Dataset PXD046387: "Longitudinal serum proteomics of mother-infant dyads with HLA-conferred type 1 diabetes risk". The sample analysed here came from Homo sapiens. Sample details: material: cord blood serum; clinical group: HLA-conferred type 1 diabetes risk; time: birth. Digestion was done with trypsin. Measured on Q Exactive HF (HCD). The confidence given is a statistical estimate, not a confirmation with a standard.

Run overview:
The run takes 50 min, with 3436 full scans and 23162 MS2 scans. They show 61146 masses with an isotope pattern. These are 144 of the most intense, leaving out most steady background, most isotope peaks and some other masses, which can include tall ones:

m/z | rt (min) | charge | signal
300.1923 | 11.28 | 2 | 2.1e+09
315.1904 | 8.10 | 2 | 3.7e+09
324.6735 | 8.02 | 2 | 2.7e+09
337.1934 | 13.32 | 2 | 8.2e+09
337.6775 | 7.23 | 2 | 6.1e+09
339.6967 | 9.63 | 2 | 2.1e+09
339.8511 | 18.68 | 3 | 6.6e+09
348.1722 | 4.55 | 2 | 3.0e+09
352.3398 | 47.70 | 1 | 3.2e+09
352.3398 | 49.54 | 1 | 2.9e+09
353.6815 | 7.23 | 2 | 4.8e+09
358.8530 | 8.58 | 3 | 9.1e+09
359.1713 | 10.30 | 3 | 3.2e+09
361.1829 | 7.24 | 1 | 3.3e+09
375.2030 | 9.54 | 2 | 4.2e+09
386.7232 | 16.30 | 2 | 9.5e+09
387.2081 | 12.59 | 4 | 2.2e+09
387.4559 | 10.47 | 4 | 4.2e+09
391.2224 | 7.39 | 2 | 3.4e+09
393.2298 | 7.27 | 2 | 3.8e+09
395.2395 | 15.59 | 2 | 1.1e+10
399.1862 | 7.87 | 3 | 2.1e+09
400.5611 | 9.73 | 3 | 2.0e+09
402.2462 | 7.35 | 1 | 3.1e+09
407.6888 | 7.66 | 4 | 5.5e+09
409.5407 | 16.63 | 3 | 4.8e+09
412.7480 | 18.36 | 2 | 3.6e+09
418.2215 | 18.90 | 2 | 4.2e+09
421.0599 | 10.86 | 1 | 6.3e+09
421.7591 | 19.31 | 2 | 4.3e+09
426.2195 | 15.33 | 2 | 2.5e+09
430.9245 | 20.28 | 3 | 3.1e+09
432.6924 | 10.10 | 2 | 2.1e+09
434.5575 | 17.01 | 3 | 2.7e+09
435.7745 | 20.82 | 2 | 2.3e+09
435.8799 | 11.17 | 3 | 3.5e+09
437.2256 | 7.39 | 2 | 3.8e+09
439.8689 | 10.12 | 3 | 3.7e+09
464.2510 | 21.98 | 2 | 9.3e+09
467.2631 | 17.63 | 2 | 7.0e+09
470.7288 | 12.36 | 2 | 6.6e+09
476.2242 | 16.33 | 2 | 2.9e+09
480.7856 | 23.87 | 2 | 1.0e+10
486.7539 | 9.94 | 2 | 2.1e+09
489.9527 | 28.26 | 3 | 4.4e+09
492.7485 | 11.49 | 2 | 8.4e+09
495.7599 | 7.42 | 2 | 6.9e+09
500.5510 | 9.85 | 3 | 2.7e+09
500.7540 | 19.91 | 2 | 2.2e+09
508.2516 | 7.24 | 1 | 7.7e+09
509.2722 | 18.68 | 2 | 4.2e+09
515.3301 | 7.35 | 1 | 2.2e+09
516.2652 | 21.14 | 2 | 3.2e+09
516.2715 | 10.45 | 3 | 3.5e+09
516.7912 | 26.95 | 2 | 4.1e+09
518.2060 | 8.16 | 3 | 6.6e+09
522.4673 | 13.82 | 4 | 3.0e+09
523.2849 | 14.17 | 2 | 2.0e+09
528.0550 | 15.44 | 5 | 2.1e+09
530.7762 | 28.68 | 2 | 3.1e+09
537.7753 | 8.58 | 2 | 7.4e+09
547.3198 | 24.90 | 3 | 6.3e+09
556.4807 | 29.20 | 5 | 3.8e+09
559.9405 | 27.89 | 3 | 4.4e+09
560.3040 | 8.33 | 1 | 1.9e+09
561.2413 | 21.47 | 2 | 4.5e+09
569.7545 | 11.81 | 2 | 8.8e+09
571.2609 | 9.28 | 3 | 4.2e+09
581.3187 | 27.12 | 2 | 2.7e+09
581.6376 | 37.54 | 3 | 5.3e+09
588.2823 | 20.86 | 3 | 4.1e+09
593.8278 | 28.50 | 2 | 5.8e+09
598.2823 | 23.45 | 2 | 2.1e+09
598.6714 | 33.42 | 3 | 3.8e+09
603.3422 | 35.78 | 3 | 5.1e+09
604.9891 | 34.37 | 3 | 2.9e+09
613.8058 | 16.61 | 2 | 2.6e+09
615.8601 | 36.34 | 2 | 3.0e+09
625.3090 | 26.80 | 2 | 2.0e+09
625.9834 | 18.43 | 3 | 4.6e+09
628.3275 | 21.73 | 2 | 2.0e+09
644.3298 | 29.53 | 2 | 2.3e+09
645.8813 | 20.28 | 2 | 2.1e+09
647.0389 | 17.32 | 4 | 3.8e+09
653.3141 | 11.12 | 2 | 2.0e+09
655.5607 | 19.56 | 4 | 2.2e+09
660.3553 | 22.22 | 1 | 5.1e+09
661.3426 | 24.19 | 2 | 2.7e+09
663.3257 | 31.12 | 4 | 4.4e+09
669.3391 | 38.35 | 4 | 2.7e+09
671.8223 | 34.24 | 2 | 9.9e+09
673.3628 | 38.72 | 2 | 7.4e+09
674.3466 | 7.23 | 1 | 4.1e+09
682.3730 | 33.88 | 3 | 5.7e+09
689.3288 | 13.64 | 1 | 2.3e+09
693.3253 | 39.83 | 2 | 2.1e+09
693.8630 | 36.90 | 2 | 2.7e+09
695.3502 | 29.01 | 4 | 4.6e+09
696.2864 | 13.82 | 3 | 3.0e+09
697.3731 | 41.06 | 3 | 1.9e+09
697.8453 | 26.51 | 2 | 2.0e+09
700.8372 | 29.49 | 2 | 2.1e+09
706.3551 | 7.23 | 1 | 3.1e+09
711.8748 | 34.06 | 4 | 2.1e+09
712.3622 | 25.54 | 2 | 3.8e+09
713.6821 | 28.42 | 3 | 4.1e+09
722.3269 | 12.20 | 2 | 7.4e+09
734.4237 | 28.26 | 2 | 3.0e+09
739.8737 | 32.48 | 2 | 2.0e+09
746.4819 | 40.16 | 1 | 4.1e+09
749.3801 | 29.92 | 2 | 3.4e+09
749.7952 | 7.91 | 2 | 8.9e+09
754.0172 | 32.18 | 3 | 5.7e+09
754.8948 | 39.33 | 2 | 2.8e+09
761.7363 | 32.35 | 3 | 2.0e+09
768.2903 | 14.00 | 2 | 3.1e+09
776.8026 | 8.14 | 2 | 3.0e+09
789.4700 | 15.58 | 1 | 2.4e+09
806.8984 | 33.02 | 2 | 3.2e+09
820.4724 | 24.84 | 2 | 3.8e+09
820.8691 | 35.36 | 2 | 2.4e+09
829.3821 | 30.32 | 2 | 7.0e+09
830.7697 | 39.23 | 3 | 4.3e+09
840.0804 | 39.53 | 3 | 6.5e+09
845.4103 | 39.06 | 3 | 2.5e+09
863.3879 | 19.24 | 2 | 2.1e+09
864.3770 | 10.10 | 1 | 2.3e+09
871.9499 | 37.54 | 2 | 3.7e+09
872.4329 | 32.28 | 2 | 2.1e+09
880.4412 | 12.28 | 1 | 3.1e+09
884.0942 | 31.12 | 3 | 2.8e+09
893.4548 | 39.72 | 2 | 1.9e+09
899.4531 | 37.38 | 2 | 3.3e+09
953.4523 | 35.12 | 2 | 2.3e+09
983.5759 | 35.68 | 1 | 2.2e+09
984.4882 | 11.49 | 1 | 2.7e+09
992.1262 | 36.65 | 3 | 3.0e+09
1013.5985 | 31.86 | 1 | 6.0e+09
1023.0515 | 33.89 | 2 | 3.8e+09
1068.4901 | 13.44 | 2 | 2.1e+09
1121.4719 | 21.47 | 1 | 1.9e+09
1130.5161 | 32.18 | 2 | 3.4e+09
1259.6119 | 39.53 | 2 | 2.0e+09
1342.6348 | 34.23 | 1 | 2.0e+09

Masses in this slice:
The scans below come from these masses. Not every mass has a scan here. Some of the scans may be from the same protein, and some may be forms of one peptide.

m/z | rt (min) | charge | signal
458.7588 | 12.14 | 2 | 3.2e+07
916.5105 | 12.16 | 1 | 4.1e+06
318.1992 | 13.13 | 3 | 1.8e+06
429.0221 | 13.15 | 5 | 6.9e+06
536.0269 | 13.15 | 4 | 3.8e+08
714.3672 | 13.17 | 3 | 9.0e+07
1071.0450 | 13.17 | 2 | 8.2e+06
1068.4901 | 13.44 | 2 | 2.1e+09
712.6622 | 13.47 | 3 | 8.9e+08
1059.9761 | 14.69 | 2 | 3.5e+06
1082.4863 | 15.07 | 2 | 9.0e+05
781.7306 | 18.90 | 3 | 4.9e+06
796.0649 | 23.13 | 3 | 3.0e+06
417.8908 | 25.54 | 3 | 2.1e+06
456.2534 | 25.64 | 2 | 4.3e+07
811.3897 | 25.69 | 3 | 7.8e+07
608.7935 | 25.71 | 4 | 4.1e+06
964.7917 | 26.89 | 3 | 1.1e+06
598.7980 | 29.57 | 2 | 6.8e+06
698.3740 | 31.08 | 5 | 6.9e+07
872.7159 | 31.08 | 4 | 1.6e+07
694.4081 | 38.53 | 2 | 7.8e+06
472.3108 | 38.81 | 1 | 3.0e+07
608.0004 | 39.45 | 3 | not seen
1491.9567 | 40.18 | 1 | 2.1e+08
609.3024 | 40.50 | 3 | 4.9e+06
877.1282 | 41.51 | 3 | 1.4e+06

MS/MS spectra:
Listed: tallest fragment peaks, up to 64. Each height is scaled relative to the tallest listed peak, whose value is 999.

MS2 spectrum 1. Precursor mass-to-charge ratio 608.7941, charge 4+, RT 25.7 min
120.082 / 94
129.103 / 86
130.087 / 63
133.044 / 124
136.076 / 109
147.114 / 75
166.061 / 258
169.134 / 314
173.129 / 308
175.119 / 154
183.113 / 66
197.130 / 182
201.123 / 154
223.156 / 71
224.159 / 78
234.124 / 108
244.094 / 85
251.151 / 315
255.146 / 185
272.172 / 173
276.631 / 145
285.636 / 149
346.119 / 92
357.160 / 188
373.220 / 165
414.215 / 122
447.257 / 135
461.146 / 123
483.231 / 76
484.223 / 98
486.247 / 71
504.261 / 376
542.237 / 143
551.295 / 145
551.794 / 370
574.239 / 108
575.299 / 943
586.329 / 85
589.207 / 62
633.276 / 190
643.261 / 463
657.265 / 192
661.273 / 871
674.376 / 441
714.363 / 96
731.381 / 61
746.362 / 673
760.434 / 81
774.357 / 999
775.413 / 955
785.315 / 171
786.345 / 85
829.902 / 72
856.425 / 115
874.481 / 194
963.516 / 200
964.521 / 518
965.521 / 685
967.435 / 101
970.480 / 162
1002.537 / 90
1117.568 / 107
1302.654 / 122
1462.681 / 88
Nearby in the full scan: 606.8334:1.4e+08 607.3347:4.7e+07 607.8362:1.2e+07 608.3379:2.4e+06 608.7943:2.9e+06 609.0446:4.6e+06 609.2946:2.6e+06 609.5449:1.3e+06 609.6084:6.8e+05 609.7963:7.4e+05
Annotated peaks: 175.119 y1 +R | 272.172 y2 +P | 373.220 y3 +T | 504.261 y4 +M | 575.299 y5 +A | 775.413 y7 +TV | 874.481 y8 +V | 1002.537 y9 +Q | 1117.568 y10 +D | 1302.654 y12 +GQ | 1462.681 y13 +C(+57.02) | 829.902 y15²⁺ +PV | 574.239 b4 | 661.273 b5 +S | 774.357 b6 +I | 970.480 b8 +PV | 255.146 y2-NH3 | 486.247 y4-H2O | 643.261 b5-H2O | 633.276 a5 | 746.362 a6 | 169.134 int PV-CO | 173.129 int SI-CO | 183.113 int SI-H2O | 197.130 int PV | 201.123 int SI | 244.094 int QD | 346.119 int C(+57.02)GQ | 357.160 int PVC(+57.02) | 461.146 int C(+57.02)GQD | 542.237 int PVC(+57.02)GQ | 657.265 int PVC(+57.02)GQD | 133.044 Imm-C(cam)
Putative peptide: RQEC(+57.02)SIPVC(+57.02)GQDQVTVAMTPR
Match probability: 0.99

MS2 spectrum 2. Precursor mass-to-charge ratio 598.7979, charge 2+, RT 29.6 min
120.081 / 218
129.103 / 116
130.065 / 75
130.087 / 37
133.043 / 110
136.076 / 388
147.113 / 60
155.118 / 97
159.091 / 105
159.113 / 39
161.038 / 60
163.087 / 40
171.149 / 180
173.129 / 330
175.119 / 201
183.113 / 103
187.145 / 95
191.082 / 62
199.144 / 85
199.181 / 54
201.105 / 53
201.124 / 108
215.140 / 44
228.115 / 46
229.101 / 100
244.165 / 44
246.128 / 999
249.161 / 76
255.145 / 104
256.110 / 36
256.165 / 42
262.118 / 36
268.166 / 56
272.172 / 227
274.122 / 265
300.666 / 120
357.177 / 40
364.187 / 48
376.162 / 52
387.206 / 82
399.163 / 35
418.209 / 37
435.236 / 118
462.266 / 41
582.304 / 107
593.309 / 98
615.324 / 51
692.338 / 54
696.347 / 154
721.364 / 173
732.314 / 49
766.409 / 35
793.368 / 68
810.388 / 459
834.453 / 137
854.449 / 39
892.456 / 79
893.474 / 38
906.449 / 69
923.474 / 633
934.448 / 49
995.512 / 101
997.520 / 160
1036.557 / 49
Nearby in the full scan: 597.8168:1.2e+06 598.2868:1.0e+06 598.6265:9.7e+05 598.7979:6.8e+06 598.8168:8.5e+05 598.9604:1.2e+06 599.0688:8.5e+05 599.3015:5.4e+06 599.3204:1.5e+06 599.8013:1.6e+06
Annotated peaks: 175.119 y1 +R | 272.172 y2 +P | 435.236 y3 +Y | 582.304 y4 +F | 696.347 y5 +N | 810.388 y6 +N | 923.474 y7 +L | 1036.557 y8 +L | 274.122 b2 +C(+57.02)L | 387.206 b3 +L | 255.145 y2-NH3 | 418.209 y3-NH3 | 793.368 y6-NH3 | 906.449 y7-NH3 | 256.110 b2-H2O | 133.043 a1 | 246.128 a2 | 262.118 int NF | 376.162 int NNF | 120.081 Imm-F | 136.076 Imm-Y
Putative peptide: C(+57.02)LLNNFYPR
Match probability: 0.99

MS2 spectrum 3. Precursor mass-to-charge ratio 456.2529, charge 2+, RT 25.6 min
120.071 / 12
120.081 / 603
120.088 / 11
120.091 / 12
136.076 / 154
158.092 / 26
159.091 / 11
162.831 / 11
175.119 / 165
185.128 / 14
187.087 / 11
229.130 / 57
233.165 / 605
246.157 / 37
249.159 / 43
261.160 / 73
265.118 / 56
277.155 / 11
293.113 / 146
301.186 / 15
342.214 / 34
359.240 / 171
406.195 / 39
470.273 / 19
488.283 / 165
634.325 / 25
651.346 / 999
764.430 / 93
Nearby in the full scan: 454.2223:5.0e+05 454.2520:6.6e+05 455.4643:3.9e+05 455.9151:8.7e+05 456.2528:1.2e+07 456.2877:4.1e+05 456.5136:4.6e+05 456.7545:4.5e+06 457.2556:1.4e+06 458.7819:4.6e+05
Annotated peaks: 175.119 y1 +R | 246.157 y2 +A | 359.240 y3 +I | 488.283 y4 +E | 651.346 y5 +Y | 764.430 y6 +I | 261.160 b2 +FI | 158.092 y1-NH3 | 229.130 y2-NH3 | 342.214 y3-NH3 | 470.273 y4-H2O | 634.325 y5-NH3 | 233.165 a2 | 185.128 int IA | 249.159 int IY-CO | 265.118 int YE-CO | 277.155 int IY | 293.113 int YE | 406.195 int IYE | 120.081 Imm-F | 136.076 Imm-Y
Putative peptide: FIYEIAR
Match probability: 0.99

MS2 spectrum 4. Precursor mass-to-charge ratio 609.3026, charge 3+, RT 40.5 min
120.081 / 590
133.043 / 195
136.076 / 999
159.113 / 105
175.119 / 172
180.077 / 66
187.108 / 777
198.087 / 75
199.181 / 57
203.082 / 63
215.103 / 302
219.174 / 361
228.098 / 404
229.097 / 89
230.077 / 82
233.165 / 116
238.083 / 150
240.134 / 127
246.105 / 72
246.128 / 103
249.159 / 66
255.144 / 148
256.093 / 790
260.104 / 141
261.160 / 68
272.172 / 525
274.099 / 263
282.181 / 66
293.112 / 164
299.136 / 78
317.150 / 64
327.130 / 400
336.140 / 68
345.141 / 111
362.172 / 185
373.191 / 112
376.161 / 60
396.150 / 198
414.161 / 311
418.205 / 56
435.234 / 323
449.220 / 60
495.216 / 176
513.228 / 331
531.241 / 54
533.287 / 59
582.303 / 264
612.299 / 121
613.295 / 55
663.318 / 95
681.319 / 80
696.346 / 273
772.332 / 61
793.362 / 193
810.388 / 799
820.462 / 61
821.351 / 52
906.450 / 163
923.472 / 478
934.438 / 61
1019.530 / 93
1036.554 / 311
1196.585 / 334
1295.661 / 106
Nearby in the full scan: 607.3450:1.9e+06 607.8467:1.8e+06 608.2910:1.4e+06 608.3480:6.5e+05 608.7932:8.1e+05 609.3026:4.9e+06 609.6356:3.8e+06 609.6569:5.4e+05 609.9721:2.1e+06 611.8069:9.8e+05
Annotated peaks: 175.119 y1 +R | 272.172 y2 +P | 435.234 y3 +Y | 582.303 y4 +F | 696.346 y5 +N | 810.388 y6 +N | 923.472 y7 +L | 1036.554 y8 +L | 1196.585 y9 +C(+57.02) | 1295.661 y10 +V | 345.141 b4 | 531.241 b6 +SV | 255.144 y2-NH3 | 418.205 y3-NH3 | 793.362 y6-NH3 | 906.450 y7-NH3 | 1019.530 y8-NH3 | 256.093 b3-H2O | 327.130 b4-H2O | 414.161 b5-H2O | 513.228 b6-H2O | 612.299 b7-H2O | 772.332 b8-H2O | 159.113 int SV-CO | 187.108 int SV | 260.104 int VC(+57.02) | 373.191 int VC(+57.02)L | 376.161 int NNF | 120.081 Imm-F | 133.043 Imm-C(cam) | 136.076 Imm-Y
Putative peptide: (+27.99)-SGTASVVC(+57.02)LLNNFYPR
Match probability: 0.50
Could also be: S(+27.99)GTASVVC(+57.02)LLNNFYPR 0.20; SGT(+27.99)ASVVC(+57.02)LLNNFYPR 0.15; none of these 0.15

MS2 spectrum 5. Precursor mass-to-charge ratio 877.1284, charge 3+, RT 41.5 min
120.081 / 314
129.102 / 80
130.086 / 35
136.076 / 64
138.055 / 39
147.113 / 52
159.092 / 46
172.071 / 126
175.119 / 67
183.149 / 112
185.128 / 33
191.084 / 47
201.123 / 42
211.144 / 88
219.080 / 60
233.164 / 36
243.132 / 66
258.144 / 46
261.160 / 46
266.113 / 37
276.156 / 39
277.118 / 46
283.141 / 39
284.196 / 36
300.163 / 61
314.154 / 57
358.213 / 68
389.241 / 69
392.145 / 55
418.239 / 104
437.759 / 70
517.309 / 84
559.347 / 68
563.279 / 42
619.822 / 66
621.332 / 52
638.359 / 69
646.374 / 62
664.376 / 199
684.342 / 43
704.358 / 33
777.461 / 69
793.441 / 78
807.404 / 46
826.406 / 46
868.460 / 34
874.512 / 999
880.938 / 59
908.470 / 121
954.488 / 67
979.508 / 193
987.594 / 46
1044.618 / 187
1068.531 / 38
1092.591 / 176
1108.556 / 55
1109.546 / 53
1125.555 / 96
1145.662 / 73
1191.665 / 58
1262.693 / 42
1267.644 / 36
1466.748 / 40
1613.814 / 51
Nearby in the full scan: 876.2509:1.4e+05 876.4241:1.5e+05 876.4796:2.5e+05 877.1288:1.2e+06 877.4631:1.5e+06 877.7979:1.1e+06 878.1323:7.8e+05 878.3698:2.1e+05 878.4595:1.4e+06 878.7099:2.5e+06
Annotated peaks: 147.113 y1 +K | 276.156 y2 +E | 389.241 y3 +L | 559.347 y5 +GL | 646.374 y6 +S | 793.441 y7 +F | 908.470 y8 +D | 979.508 y9 +A | 1092.591 y10 +I | 1191.665 y11 +V | 1262.693 y12 +A | 172.071 b1 +(+43.01)-Q | 300.163 b2 +K | 638.359 b5 +PQI | 868.460 b7 +TE | 1125.555 b9 +EQ | 563.279 b9²⁺ | 619.822 b10²⁺ +L | 684.342 b11²⁺ +E | 129.102 y1-H2O | 130.086 y1-NH3 | 258.144 y2-H2O | 1108.556 y20-NH3²⁺ | 283.141 b2-NH3 | 621.332 b5-NH3 | 284.196 int AVI | 120.081 Imm-F
Putative peptide: (+43.01)-QKPQITEEQLEAVIADFSGLLEK
Match probability: 0.90

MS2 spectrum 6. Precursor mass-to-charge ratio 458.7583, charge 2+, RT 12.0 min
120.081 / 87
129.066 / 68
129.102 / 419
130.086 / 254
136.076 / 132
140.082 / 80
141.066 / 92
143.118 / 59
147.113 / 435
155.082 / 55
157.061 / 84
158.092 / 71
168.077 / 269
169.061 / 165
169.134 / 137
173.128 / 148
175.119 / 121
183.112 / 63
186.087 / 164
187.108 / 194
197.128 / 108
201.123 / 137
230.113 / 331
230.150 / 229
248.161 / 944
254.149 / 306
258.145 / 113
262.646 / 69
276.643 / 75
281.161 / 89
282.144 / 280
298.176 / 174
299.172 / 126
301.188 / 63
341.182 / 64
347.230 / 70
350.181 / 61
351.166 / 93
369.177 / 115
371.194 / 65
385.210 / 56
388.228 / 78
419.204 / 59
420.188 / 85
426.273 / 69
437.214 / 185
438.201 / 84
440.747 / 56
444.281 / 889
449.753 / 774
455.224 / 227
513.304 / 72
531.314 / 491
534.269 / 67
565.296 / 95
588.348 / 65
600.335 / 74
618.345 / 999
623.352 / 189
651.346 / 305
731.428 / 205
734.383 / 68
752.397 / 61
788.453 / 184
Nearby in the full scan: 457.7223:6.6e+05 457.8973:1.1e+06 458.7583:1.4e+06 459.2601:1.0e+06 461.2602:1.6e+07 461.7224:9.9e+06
Annotated peaks: 147.113 y1 +K | 248.161 y2 +T | 347.230 y3 +V | 444.281 y4 +P | 531.314 y5 +S | 618.345 y6 +S | 731.428 y7 +L | 788.453 y8 +G | 186.087 b2 +QG | 299.172 b3 +L | 129.102 y1-H2O | 130.086 y1-NH3 | 230.150 y2-H2O | 426.273 y4-H2O | 513.304 y5-H2O | 600.335 y6-H2O | 168.077 b2-H2O | 169.061 b2-NH3 | 281.161 b3-H2O | 282.144 b3-NH3 | 369.177 b4-NH3 | 455.224 b5-H2O | 651.346 b7-H2O | 752.397 b8-H2O | 158.092 a2 | 449.753 precursor-H2O²⁺ | 169.134 int PV-CO | 173.128 int LS-CO | 183.112 int LS-H2O | 197.128 int PV | 201.123 int LS | 258.145 int GLS | 298.176 int PVT | 371.194 int SSPV | 385.210 int LSSP
Putative peptide: QGLSSPVTK
Match probability: 0.99

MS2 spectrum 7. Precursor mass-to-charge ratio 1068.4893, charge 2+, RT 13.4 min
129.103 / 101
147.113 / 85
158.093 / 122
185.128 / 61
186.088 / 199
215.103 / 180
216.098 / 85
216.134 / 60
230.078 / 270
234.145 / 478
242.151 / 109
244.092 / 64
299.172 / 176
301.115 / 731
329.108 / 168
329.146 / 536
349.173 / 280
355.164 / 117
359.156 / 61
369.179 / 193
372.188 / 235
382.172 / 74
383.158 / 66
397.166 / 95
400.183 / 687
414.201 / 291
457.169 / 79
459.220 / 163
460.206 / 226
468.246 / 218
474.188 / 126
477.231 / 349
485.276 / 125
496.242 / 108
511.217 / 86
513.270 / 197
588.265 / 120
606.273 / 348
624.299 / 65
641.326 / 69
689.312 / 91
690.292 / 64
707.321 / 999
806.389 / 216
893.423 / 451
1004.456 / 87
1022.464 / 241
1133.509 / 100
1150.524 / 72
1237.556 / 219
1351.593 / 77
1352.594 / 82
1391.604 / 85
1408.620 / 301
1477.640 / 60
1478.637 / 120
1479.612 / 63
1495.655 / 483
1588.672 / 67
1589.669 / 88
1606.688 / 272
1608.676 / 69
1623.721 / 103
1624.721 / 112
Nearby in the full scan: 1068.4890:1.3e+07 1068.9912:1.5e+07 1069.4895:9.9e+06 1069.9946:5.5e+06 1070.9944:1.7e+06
Annotated peaks: 147.113 y1 +K | 234.145 y2 +S | 349.173 y3 +D | 477.231 y4 +Q | 606.273 y5 +E | 707.321 y6 +T | 806.389 y7 +V | 893.423 y8 +S | 1022.464 y9 +E | 1150.524 y10 +Q | 1237.556 y11 +S | 1351.593 y12 +N | 1408.620 y13 +G | 1495.655 y14 +S | 1623.721 y15 +Q | 215.103 b2 +VD | 329.146 b3 +N | 400.183 b4 +A | 513.270 b5 +L | 641.326 b6 +Q | 129.103 y1-H2O | 216.134 y2-H2O | 459.220 y4-H2O | 460.206 y4-NH3 | 588.265 y5-H2O | 689.312 y6-H2O | 690.292 y6-NH3 | 1004.456 y9-H2O | 1391.604 y13-NH3 | 1477.640 y14-H2O | 1478.637 y14-NH3 | 1606.688 y15-NH3 | 382.172 b4-H2O | 383.158 b4-NH3 | 496.242 b5-NH3 | 624.299 b6-NH3 | 372.188 a4 | 485.276 a5 | 158.093 int NA-CO | 185.128 int AL | 186.088 int NA | 216.098 int QS | 230.078 int DN | 242.151 int LQ | 244.092 int QD | 299.172 int NAL | 301.115 int DNA | 359.156 int TEQ | 414.201 int DNAL | 1352.594 y12 isotope | 1624.721 y15 isotope
Putative peptide: VDNALQSGNSQESVTEQDSK
Match probability: 0.99

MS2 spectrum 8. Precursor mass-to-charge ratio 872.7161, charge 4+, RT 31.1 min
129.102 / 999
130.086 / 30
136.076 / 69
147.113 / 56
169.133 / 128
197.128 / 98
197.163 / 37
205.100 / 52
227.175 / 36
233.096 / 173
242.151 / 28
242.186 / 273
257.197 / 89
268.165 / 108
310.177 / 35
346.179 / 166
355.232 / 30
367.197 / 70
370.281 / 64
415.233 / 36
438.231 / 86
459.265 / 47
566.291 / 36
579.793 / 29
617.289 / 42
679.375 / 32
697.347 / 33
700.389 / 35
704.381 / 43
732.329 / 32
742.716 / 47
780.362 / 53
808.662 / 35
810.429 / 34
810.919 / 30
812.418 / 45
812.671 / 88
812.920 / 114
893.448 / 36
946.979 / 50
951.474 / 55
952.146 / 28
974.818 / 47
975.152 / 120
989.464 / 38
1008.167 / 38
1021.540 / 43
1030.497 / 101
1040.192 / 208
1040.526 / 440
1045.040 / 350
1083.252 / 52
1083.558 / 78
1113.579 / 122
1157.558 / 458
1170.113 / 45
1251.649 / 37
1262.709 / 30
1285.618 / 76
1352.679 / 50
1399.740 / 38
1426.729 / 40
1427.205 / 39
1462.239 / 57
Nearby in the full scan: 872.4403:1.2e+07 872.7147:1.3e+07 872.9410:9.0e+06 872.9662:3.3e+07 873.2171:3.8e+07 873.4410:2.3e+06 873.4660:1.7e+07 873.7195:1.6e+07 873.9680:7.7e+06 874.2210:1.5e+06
Annotated peaks: 147.113 y1 +K | 310.177 y2 +Y | 367.197 y3 +G | 438.231 y4 +A | 566.291 y5 +Q | 679.375 y6 +L | 1251.649 y12 | 704.381 y13²⁺ +R | 810.429 y15²⁺ +PD | 946.979 y17²⁺ +C(+57.02)L | 1045.040 y19²⁺ +PV | 1113.579 y20²⁺ +H | 742.716 y20³⁺ | 1170.113 y21²⁺ +I | 1352.679 y24²⁺ +SDY | 974.818 y26³⁺ +AF | 1040.192 y28³⁺ +PV | 812.418 y29⁴⁺ +K | 242.186 b2 +LK | 370.281 b3 +K | 1262.709 b11 | 700.389 b12²⁺ +H | 129.102 y1-H2O | 130.086 y1-NH3 | 268.165 int PVA | 355.232 int LLQ | 415.233 int PVAF | 617.289 int PVAFSD | 136.076 Imm-Y | 812.671 y29⁴⁺ isotope | 812.920 y29⁴⁺ 2nd isotope | 975.152 y26³⁺ isotope | 1040.526 y28³⁺ isotope
Putative peptide: LKKPVAFSDYIHPVC(+57.02)LPDRETAASLLQAGYK
Match probability: 0.99
Likely also present: TMLLQPAGSLGSYSYR (2+, m/z 872.44): 233.096 b2 | 346.179 b3 | 459.265 b4 | 732.329 y6 | 989.464 y9 | 1157.558 y11 | 1285.618 y12

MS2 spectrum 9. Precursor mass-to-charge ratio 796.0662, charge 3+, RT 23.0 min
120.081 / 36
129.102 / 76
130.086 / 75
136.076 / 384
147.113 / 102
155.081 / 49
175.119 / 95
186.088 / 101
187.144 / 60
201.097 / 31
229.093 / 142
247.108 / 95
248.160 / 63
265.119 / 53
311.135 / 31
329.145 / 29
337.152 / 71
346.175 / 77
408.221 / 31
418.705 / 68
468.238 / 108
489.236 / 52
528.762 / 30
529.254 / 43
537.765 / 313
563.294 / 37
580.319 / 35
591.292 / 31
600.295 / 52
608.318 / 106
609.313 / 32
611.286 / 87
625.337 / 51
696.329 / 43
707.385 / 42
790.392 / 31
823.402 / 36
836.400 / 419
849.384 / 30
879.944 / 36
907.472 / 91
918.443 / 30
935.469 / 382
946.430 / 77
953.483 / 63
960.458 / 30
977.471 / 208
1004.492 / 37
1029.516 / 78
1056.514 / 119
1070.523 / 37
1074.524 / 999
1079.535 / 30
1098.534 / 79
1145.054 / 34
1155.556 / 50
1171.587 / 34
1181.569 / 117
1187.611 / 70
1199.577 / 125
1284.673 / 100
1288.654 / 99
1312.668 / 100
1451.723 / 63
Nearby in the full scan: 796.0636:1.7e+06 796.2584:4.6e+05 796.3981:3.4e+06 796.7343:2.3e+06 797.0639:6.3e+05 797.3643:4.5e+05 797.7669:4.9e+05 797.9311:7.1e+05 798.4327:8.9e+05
Annotated peaks: 147.113 y1 +K | 248.160 y2 +T | 977.471 y8 | 489.236 y8²⁺ | 1074.524 y9 +P | 537.765 y9²⁺ | 1187.611 y10 +L | 1288.654 y11 +T | 1451.723 y12 +Y | 229.093 b2 +(+43.01)-GQ | 611.286 b5 +PRE | 836.400 b7 +PQ | 418.705 b7²⁺ | 935.469 b8 +V | 468.238 b8²⁺ | 1098.534 b9 +Y | 1199.577 b10 +T | 600.295 b10²⁺ | 1312.668 b11 +L | 1004.492 b17²⁺ | 129.102 y1-H2O | 130.086 y1-NH3 | 960.458 y8-NH3 | 1056.514 y9-H2O | 528.762 y9-H2O²⁺ | 529.254 y9-NH3²⁺ | 879.944 y15-NH3²⁺ | 918.443 b8-NH3 | 1181.569 b10-H2O | 591.292 b10-H2O²⁺ | 201.097 a2 | 907.472 a8 | 1171.587 a10 | 1284.673 a11 | 790.392 precursor-NH3³⁺ | 247.108 int YT-H2O | 265.119 int YT | 608.318 int PREPQ | 696.329 int PPSREE | 707.385 int PREPQV | 136.076 Imm-Y
Putative peptide: (+43.01)-GQPREPQVYTLPPSREEMTK
Match probability: 0.80
Could also be: none of these 0.20

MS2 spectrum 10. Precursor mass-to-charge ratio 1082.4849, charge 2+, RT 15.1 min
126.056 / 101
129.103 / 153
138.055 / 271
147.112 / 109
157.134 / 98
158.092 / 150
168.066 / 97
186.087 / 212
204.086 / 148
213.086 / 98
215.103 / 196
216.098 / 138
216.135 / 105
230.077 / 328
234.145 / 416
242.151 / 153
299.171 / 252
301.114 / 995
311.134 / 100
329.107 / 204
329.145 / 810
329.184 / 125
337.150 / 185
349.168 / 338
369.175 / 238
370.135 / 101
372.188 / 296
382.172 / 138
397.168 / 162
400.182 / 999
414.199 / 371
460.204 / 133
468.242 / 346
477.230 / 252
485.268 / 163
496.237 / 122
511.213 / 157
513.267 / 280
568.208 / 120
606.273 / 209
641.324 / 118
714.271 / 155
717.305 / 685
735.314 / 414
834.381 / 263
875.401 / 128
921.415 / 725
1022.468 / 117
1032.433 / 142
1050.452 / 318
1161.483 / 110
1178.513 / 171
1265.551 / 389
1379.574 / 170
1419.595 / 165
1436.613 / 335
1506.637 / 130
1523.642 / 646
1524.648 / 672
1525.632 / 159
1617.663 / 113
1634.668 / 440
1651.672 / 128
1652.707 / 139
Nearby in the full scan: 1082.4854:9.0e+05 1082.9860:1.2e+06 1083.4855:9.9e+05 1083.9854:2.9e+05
Compared with scan 7, this peptide measures about 27.99 Da heavier. The peaks in common include that scan's b4, b5, b6, y1, y2, y3, y4 and y5. Moved by the same mass: that scan's y6 to 735.314, y7 to 834.381, y8 to 921.415, y9 to 1050.452, y10 to 1178.513.
Annotated peaks: 147.112 y1 +K | 234.145 y2 +S | 349.168 y3 +D | 477.230 y4 +Q | 606.273 y5 +E | 735.314 y6 +T(+27.99) | 834.381 y7 +V | 921.415 y8 +S | 1050.452 y9 +E | 1178.513 y10 +Q | 1265.551 y11 +S | 1436.613 y13 +GN | 1523.642 y14 +S | 215.103 b2 +VD | 329.145 b3 +N | 400.182 b4 +A | 513.267 b5 +L | 641.324 b6 +Q | 129.103 y1-H2O | 216.135 y2-H2O | 460.204 y4-NH3 | 717.305 y6-H2O | 1161.483 y10-NH3 | 1419.595 y13-NH3 | 1634.668 y15-NH3 | 311.134 b3-H2O | 382.172 b4-H2O | 496.237 b5-NH3 | 372.188 a4 | 485.268 a5 | 158.092 int NA-CO | 186.087 int NA | 216.098 int QS | 230.077 int DN | 242.151 int LQ | 299.171 int NAL | 301.114 int DNA | 414.199 int DNAL | 1524.648 y14 isotope
Putative peptide: VDNALQSGNSQESVT(+27.99)EQDSK
Match probability: 0.90

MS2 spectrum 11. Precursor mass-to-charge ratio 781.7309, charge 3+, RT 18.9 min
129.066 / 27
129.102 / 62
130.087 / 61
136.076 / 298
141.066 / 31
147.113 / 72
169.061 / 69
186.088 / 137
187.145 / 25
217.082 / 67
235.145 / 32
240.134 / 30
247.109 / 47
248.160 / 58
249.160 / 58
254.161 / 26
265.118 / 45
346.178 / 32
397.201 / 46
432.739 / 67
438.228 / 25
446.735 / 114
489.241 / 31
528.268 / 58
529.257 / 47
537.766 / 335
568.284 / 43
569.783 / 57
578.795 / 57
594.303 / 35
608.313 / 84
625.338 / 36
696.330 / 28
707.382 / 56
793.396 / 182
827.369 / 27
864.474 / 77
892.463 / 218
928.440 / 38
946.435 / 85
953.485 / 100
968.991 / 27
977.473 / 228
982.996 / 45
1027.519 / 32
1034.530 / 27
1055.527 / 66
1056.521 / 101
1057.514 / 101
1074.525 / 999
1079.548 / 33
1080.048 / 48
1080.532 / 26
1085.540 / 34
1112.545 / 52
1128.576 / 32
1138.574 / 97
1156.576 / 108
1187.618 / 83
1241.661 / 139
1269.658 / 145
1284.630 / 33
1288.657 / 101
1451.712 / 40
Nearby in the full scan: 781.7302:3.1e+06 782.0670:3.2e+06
Annotated peaks: 147.113 y1 +K | 248.160 y2 +T | 977.473 y8 | 489.241 y8²⁺ | 1074.525 y9 +P | 537.766 y9²⁺ | 1187.618 y10 +L | 594.303 y10²⁺ | 1288.657 y11 +T | 1451.712 y12 +Y | 1079.548 y18²⁺ | 186.088 b2 +GQ | 568.284 b5 +PRE | 793.396 b7 +PQ | 397.201 b7²⁺ | 892.463 b8 +V | 446.735 b8²⁺ | 1055.527 b9 +Y | 528.268 b9²⁺ | 1156.576 b10 +T | 578.795 b10²⁺ | 1269.658 b11 +L | 982.996 b17²⁺ | 129.102 y1-H2O | 130.087 y1-NH3 | 1056.521 y9-H2O | 529.257 y9-NH3²⁺ | 169.061 b2-NH3 | 1138.574 b10-H2O | 569.783 b10-H2O²⁺ | 864.474 a8 | 1128.576 a10 | 1241.661 a11 | 247.109 int YT-H2O | 254.161 int PR | 265.118 int YT | 608.313 int PREPQ | 696.330 int PPSREE | 707.382 int PREPQV | 136.076 Imm-Y | 1080.048 y18²⁺ isotope
Putative peptide: GQPREPQVYTLPPSREEMTK
Match probability: 0.98

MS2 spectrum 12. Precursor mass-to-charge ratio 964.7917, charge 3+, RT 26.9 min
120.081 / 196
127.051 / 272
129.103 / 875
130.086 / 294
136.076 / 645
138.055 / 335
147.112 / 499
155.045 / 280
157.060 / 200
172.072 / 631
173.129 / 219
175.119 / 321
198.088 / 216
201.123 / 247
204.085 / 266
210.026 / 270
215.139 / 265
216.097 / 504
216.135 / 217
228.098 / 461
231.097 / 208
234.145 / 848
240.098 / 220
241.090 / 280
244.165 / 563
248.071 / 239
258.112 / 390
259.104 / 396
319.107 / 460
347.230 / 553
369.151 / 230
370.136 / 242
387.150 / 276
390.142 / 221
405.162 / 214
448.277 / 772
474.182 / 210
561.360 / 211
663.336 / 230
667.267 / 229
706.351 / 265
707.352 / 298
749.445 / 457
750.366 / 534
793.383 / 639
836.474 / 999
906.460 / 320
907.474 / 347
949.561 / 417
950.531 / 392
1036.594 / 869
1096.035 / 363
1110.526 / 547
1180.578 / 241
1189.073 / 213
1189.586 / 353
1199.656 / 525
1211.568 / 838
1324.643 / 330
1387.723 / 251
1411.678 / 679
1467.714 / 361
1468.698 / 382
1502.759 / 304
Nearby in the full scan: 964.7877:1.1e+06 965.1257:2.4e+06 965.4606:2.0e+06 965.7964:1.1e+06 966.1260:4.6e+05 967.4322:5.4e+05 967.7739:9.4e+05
Annotated peaks: 147.112 y1 +K | 234.145 y2 +S | 347.230 y3 +L | 448.277 y4 +T | 561.360 y5 +L | 749.445 y7 +ST | 836.474 y8 +S | 949.561 y9 +L | 1036.594 y10 +S | 1199.656 y11 +Y | 1387.723 y13 +ST | 1502.759 y14 +D | 1096.035 y20²⁺ | 1189.073 y22²⁺ +SV | 172.072 b2 +GN | 259.104 b3 +S | 129.103 y1-H2O | 130.086 y1-NH3 | 216.135 y2-H2O | 1180.578 y22-NH3²⁺ | 155.045 b2-NH3 | 241.090 b3-H2O | 369.151 b4-H2O | 370.136 b4-NH3 | 173.129 int VT-CO | 198.088 int SQ-H2O | 201.123 int VT | 215.139 int TL | 216.097 int SQ | 231.097 int TE | 474.182 int TEQD | 136.076 Imm-Y
Putative peptide: GNSQESVTEQDSKDSTYSLSSTLTLSK
Match probability: 0.99

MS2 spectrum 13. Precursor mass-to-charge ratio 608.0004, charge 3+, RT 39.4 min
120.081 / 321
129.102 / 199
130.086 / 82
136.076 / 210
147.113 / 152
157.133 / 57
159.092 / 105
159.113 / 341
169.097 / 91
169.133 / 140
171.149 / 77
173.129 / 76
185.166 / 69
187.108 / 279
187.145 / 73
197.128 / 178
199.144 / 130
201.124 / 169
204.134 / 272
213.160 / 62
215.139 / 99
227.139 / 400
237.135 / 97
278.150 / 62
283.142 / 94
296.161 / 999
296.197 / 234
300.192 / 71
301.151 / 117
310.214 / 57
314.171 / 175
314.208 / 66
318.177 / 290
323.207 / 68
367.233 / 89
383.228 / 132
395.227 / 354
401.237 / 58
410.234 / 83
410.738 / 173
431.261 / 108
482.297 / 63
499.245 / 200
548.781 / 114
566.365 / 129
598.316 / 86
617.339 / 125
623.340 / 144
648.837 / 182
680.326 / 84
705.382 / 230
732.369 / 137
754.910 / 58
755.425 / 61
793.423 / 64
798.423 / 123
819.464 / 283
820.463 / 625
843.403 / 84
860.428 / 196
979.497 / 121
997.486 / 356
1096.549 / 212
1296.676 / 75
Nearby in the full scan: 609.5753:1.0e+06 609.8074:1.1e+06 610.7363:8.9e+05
Annotated peaks: 147.113 y1 +K | 204.134 y2 +G | 318.177 y3 +N | 431.261 y4 +L | 617.339 y5 +W | 732.369 y6 +D | 860.428 y7 +Q | 997.486 y8 +H | 499.245 y8²⁺ | 1096.549 y9 +V | 548.781 y9²⁺ | 598.316 y10²⁺ +V | 1296.676 y11 +T | 648.837 y11²⁺ | 705.382 y12²⁺ +L | 754.910 y13²⁺ +V | 798.423 y14²⁺ +S | 227.139 b2 +(+27.99)-VV | 314.171 b3 +S | 129.102 y1-H2O | 130.086 y1-NH3 | 187.108 y2-NH3 | 301.151 y3-NH3 | 843.403 y7-NH3 | 296.161 b3-H2O | 395.227 b4-H2O | 199.144 a2 | 173.129 int TV-CO | 185.166 int VL-CO | 187.145 int LT-CO | 197.128 int LT-H2O | 201.124 int TV | 213.160 int VL | 215.139 int LT | 237.135 int VH | 296.197 int VLT-H2O | 300.192 int SVL | 314.208 int VLT | 401.237 int SVLT | 159.092 Imm-W
Putative peptide: (+27.99)-VVSVLTVVHQDWLNGK
Match probability: 0.80
Could also be: none of these 0.20

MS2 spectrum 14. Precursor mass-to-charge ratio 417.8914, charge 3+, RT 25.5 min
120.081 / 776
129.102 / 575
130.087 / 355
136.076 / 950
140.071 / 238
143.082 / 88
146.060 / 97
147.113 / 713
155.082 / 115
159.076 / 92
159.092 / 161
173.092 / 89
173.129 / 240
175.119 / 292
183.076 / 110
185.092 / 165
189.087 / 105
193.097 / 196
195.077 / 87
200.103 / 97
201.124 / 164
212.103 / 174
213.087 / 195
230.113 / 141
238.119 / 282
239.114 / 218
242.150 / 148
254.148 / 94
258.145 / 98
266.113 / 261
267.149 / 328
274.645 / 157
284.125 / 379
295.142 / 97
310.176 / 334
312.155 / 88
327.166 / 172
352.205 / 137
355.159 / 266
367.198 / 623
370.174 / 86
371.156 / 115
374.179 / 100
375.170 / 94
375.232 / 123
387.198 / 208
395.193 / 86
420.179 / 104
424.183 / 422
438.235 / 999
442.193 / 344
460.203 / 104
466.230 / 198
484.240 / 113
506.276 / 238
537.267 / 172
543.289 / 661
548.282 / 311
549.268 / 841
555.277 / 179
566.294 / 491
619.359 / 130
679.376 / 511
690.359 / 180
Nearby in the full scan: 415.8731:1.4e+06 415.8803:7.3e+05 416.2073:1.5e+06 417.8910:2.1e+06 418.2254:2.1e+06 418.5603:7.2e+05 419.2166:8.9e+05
Compared with scan 8, the neutral mass is about 2236.18 Da lighter. Recurring here: scan 8's y1, y2, y3, y4, y5 and y6.
Annotated peaks: 147.113 y1 +K | 310.176 y2 +Y | 367.198 y3 +G | 438.235 y4 +A | 566.294 y5 +Q | 679.376 y6 +L | 460.203 b5 | 129.102 y1-H2O | 130.087 y1-NH3 | 549.268 y5-NH3 | 213.087 b2-H2O | 284.125 b3-H2O | 355.159 b4-H2O | 442.193 b5-H2O | 555.277 b6-H2O | 143.082 int AA | 155.082 int TA-H2O | 159.076 int AS | 173.092 int TA | 173.129 int SL-CO | 200.103 int QA | 201.124 int SL | 212.103 int AAS-H2O | 230.113 int AAS | 242.150 int LQ | 136.076 Imm-Y
Putative peptide: ETAASLLQAGYK
Match probability: 0.99

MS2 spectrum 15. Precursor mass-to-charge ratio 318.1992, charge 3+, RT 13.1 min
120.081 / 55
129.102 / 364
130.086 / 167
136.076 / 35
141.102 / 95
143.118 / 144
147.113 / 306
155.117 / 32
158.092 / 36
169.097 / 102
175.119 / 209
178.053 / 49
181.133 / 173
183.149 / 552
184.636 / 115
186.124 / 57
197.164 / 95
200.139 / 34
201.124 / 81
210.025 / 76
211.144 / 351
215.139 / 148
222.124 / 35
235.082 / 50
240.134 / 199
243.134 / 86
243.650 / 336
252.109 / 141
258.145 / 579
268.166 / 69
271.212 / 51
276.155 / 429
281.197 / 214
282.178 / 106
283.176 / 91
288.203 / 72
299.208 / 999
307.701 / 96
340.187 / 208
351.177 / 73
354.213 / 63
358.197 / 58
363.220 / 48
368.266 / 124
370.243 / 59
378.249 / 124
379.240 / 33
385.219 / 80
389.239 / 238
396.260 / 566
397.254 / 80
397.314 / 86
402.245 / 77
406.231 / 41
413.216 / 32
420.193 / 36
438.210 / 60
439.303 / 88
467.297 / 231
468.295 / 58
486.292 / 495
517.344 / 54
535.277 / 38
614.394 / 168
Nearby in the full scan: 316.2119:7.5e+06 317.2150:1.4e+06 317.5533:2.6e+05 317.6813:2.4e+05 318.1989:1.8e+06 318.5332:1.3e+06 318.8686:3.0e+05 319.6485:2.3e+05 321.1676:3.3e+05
Annotated peaks: 147.113 y1 +K | 276.155 y2 +E | 389.239 y3 +I | 486.292 y4 +P | 243.650 y4²⁺ | 186.124 b2 +KG | 299.208 b3 +L | 396.260 b4 +P | 467.297 b5 +A | 129.102 y1-H2O | 130.086 y1-NH3 | 258.145 y2-H2O | 169.097 b2-NH3 | 281.197 b3-H2O | 282.178 b3-NH3 | 141.102 b3-H2O²⁺ | 378.249 b4-H2O | 271.212 a3 | 368.266 a4 | 439.303 a5 | 183.149 int LP-CO | 211.144 int LP | 215.139 int IE-CO | 243.134 int IE | 268.166 int GLP | 340.187 int PIE
Putative peptide: KGLPAPIEK
Match probability: 0.99

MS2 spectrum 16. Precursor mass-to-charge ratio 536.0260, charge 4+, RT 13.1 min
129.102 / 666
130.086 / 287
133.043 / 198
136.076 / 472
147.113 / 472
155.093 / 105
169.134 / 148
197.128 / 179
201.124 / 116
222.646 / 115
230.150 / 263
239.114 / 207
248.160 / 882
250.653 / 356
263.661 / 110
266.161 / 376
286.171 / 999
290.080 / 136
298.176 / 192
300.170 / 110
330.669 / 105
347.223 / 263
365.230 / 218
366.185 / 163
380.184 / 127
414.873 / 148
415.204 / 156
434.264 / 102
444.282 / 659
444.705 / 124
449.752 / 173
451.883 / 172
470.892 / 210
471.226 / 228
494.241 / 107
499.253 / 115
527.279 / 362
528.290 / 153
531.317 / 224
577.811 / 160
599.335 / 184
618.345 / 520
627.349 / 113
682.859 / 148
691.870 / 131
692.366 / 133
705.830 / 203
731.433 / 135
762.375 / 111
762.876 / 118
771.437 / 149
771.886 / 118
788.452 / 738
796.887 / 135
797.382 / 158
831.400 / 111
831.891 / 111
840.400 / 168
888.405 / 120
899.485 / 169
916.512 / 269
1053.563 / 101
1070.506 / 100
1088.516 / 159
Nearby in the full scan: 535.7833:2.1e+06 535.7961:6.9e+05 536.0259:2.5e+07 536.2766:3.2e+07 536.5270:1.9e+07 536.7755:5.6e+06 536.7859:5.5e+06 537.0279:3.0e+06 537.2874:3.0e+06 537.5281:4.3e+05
Relative to scan 6, the neutral mass is about 1224.57 Da heavier. Shared peaks include scan 6's y1, y2, y3, y4, y5, y6, y7 and y8.
Annotated peaks: 147.113 y1 +K | 248.160 y2 +T | 347.223 y3 +V | 444.282 y4 +P | 222.646 y4²⁺ | 531.317 y5 +S | 618.345 y6 +S | 731.433 y7 +L | 788.452 y8 +G | 916.512 y9 +Q | 1053.563 y10 +H | 577.811 y11²⁺ +T | 627.349 y12²⁺ +V | 691.870 y13²⁺ +E | 771.886 y14²⁺ +C(+57.02) | 266.161 b2 +HK | 365.230 b3 +V | 528.290 b4 +Y | 599.335 b5 +A | 300.170 b5²⁺ | 380.184 b6²⁺ +C(+57.02) | 888.405 b7 +E | 444.705 b7²⁺ | 494.241 b8²⁺ +V | 1088.516 b9 +T | 451.883 b11³⁺ +HQ | 705.830 b12²⁺ +G | 470.892 b12³⁺ | 762.375 b13²⁺ +L | 129.102 y1-H2O | 130.086 y1-NH3 | 230.150 y2-H2O | 771.437 y8-NH3 | 899.485 y9-NH3 | 449.752 y9-H2O²⁺ | 682.859 y13-H2O²⁺ | 762.876 y14-H2O²⁺ | 1070.506 b9-H2O | 796.887 b14-H2O²⁺ | 797.382 b14-NH3²⁺ | 840.400 b15-H2O²⁺ | 169.134 int PV-CO | 197.128 int PV | 201.124 int VT | 239.114 int TH | 290.080 int C(+57.02)E | 298.176 int PVT | 133.043 Imm-C(cam) | 136.076 Imm-Y | 471.226 b12³⁺ isotope | 692.366 y13²⁺ isotope
Putative peptide: HKVYAC(+57.02)EVTHQGLSSPVTK
Match probability: 0.99

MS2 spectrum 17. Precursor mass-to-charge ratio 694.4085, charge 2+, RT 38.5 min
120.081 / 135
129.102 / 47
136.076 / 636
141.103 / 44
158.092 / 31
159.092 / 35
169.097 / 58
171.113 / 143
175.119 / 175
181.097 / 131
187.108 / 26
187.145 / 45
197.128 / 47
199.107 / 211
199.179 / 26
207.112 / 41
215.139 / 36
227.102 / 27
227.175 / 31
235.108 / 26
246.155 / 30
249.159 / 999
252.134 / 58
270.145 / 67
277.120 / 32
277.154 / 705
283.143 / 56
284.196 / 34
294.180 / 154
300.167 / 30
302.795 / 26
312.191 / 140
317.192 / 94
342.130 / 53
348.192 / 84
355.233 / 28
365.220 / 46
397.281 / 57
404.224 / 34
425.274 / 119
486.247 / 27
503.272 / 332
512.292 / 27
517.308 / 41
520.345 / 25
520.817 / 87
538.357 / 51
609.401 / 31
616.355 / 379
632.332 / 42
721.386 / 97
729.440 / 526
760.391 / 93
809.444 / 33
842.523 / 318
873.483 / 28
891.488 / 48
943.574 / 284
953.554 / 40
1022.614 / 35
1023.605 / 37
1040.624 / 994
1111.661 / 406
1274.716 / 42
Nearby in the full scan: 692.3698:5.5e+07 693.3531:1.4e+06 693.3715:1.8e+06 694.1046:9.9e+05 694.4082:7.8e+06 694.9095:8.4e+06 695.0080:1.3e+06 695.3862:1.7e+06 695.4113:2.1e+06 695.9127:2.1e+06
Annotated peaks: 175.119 y1 +R | 246.155 y2 +A | 317.192 y3 +A | 503.272 y4 +W | 616.355 y5 +L | 729.440 y6 +L | 365.220 y6²⁺ | 842.523 y7 +I | 943.574 y8 +T | 1040.624 y9 +P | 520.817 y9²⁺ | 1111.661 y10 +A | 1274.716 y11 +Y | 277.154 b2 +LY | 348.192 b3 +A | 158.092 y1-NH3 | 300.167 y3-NH3 | 486.247 y4-NH3 | 1022.614 y9-H2O | 1023.605 y9-NH3 | 249.159 a2 | 141.103 int AP-CO | 169.097 int AP | 171.113 int PT-CO | 181.097 int PT-H2O | 187.145 int TI-CO | 197.128 int TI-H2O | 199.107 int PT | 199.179 int IL-CO | 207.112 int YA-CO | 215.139 int TI | 227.175 int IL | 235.108 int YA | 252.134 int APT-H2O | 270.145 int APT | 294.180 int PTI-H2O | 312.191 int PTI | 425.274 int PTIL | 538.357 int PTILL | 136.076 Imm-Y | 159.092 Imm-W
Putative peptide: LYAPTILLWAAR
Match probability: 0.99

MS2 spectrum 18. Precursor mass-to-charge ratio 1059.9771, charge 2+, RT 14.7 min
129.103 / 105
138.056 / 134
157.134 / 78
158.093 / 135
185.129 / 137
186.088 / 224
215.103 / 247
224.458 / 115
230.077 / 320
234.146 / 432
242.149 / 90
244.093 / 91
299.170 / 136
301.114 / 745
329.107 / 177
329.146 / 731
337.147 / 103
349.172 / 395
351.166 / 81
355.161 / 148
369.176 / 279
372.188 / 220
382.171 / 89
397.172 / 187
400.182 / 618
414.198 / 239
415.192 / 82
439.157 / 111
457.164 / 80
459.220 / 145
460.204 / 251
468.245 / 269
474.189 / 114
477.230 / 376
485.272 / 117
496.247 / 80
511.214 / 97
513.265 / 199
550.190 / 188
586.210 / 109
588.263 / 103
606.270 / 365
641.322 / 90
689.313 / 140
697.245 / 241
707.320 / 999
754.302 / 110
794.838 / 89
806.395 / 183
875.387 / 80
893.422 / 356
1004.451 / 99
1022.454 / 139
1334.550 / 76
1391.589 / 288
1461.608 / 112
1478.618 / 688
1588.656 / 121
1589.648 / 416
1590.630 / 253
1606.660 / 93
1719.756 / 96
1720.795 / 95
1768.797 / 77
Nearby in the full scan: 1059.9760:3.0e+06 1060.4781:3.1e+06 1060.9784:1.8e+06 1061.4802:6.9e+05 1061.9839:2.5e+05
Compared with scan 7, the neutral mass is about 17.02 Da lighter. Shared peaks include scan 7's y2, y3, y4, y5, y6, y7, y8 and y9. Moved by the same mass: scan 7's y12 to 1334.550, y13 to 1391.589, y14 to 1478.618.
Annotated peaks: 234.146 y2 +SK | 349.172 y3 +D | 477.230 y4 +Q | 606.270 y5 +E | 707.320 y6 +T | 806.395 y7 +V | 893.422 y8 +S | 1022.454 y9 +E | 1334.550 y12 +N(-17.03)SQ | 1391.589 y13 +G | 1478.618 y14 +S | 1606.660 y15 +Q | 1719.756 y16 +L | 215.103 b2 +VD | 329.146 b3 +N | 400.182 b4 +A | 513.265 b5 +L | 641.322 b6 +Q | 129.103 y1-H2O | 459.220 y4-H2O | 460.204 y4-NH3 | 588.263 y5-H2O | 689.313 y6-H2O | 1004.451 y9-H2O | 1461.608 y14-NH3 | 1588.656 y15-H2O | 1589.648 y15-NH3 | 794.838 y15-H2O²⁺ | 382.171 b4-H2O | 496.247 b5-NH3 | 372.188 a4 | 485.272 a5 | 157.134 int AL-CO | 158.093 int NA-CO | 185.129 int AL | 186.088 int NA | 230.077 int DN | 242.149 int LQ | 244.093 int QD | 299.170 int NAL | 301.114 int DNA | 329.107 int SGN(-17.03)S | 414.198 int DNAL
Putative peptide: VDNALQSGN(-17.03)SQESVTEQDSK
Match probability: 0.50
Could also be: VDNALQSGNSQ(-17.03)ESVTEQDSK 0.20; none of these 0.30

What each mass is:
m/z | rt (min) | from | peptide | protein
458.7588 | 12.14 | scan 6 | QGLSSPVTK | Immunoglobulin kappa light chain (P0DOX7) (or a close relative)
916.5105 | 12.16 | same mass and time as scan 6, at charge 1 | QGLSSPVTK | Immunoglobulin kappa light chain (P0DOX7) (or a close relative)
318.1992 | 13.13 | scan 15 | KGLPAPIEK | IGHG2
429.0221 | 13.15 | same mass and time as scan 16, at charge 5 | HKVYAC(+57.02)EVTHQGLSSPVTK | Immunoglobulin kappa light chain (P0DOX7) (or a close relative)
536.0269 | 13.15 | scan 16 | HKVYAC(+57.02)EVTHQGLSSPVTK | Immunoglobulin kappa light chain (P0DOX7) (or a close relative)
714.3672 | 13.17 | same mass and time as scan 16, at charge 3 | HKVYAC(+57.02)EVTHQGLSSPVTK | Immunoglobulin kappa light chain (P0DOX7) (or a close relative)
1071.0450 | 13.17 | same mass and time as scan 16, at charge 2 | HKVYAC(+57.02)EVTHQGLSSPVTK | Immunoglobulin kappa light chain (P0DOX7) (or a close relative)
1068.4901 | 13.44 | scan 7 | VDNALQSGNSQESVTEQDSK | Immunoglobulin kappa light chain (P0DOX7) (or a close relative)
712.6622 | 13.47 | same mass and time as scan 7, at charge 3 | VDNALQSGNSQESVTEQDSK | Immunoglobulin kappa light chain (P0DOX7) (or a close relative)
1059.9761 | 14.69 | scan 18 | VDNALQSGN(-17.03)SQESVTEQDSK (uncertain) | Immunoglobulin kappa light chain (P0DOX7) (or a close relative), if the peptide is right
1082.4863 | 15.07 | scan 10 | VDNALQSGNSQESVT(+27.99)EQDSK | Immunoglobulin kappa light chain (P0DOX7) (or a close relative)
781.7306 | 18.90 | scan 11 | GQPREPQVYTLPPSREEMTK | IGHG2 (or a close relative)
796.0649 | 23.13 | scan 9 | (+43.01)-GQPREPQVYTLPPSREEMTK (uncertain) | IGHG2 (or a close relative), if the peptide is right
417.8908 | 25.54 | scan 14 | ETAASLLQAGYK | F2
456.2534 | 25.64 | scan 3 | FIYEIAR | AFP
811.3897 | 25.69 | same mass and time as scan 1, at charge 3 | RQEC(+57.02)SIPVC(+57.02)GQDQVTVAMTPR | F2
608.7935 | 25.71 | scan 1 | RQEC(+57.02)SIPVC(+57.02)GQDQVTVAMTPR | F2
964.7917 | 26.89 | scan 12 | GNSQESVTEQDSKDSTYSLSSTLTLSK | Immunoglobulin kappa light chain (P0DOX7) (or a close relative)
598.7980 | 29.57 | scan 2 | C(+57.02)LLNNFYPR | Immunoglobulin kappa light chain (P0DOX7) (or a close relative)
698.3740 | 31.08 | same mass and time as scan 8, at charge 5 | LKKPVAFSDYIHPVC(+57.02)LPDRETAASLLQAGYK | F2
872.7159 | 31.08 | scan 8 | LKKPVAFSDYIHPVC(+57.02)LPDRETAASLLQAGYK | F2
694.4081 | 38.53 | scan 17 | LYAPTILLWAAR | AFP
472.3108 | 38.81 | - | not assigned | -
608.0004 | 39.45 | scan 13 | (+27.99)-VVSVLTVVHQDWLNGK (uncertain) | IGHG2, if the peptide is right
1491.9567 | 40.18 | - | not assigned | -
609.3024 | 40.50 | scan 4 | (+27.99)-SGTASVVC(+57.02)LLNNFYPR (site uncertain) | Immunoglobulin kappa light chain (P0DOX7) (or a close relative)
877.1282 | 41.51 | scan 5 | (+43.01)-QKPQITEEQLEAVIADFSGLLEK | AFP

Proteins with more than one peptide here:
- Scans 1, 8 and 14: 3 peptides of Prothrombin (F2, P00734). These scans cover residues 178-198 and 468-498 of its 622 residues.
- Scans 2, 4, 6, 7, 10, 12 and 16: 6 peptides of Immunoglobulin kappa light chain (P0DOX7). These scans cover residues 127-142, 150-183 and 189-207 of its 214 residues. Each could also come from a close relative. Scan 18 may belong here too.
- Scans 3, 5 and 17: 3 peptides of Alpha-fetoprotein (AFP, P02771). These scans cover residues 162-168, 173-184 and 559-581 of its 609 residues.
- Scans 11 and 15: 2 peptides of Immunoglobulin heavy constant gamma 2 (IGHG2, P01859). These scans cover residues 205-213 and 220-239 of its 395 residues. 1 of the peptides could also come from a close relative. Scans 9 and 13 may belong here too.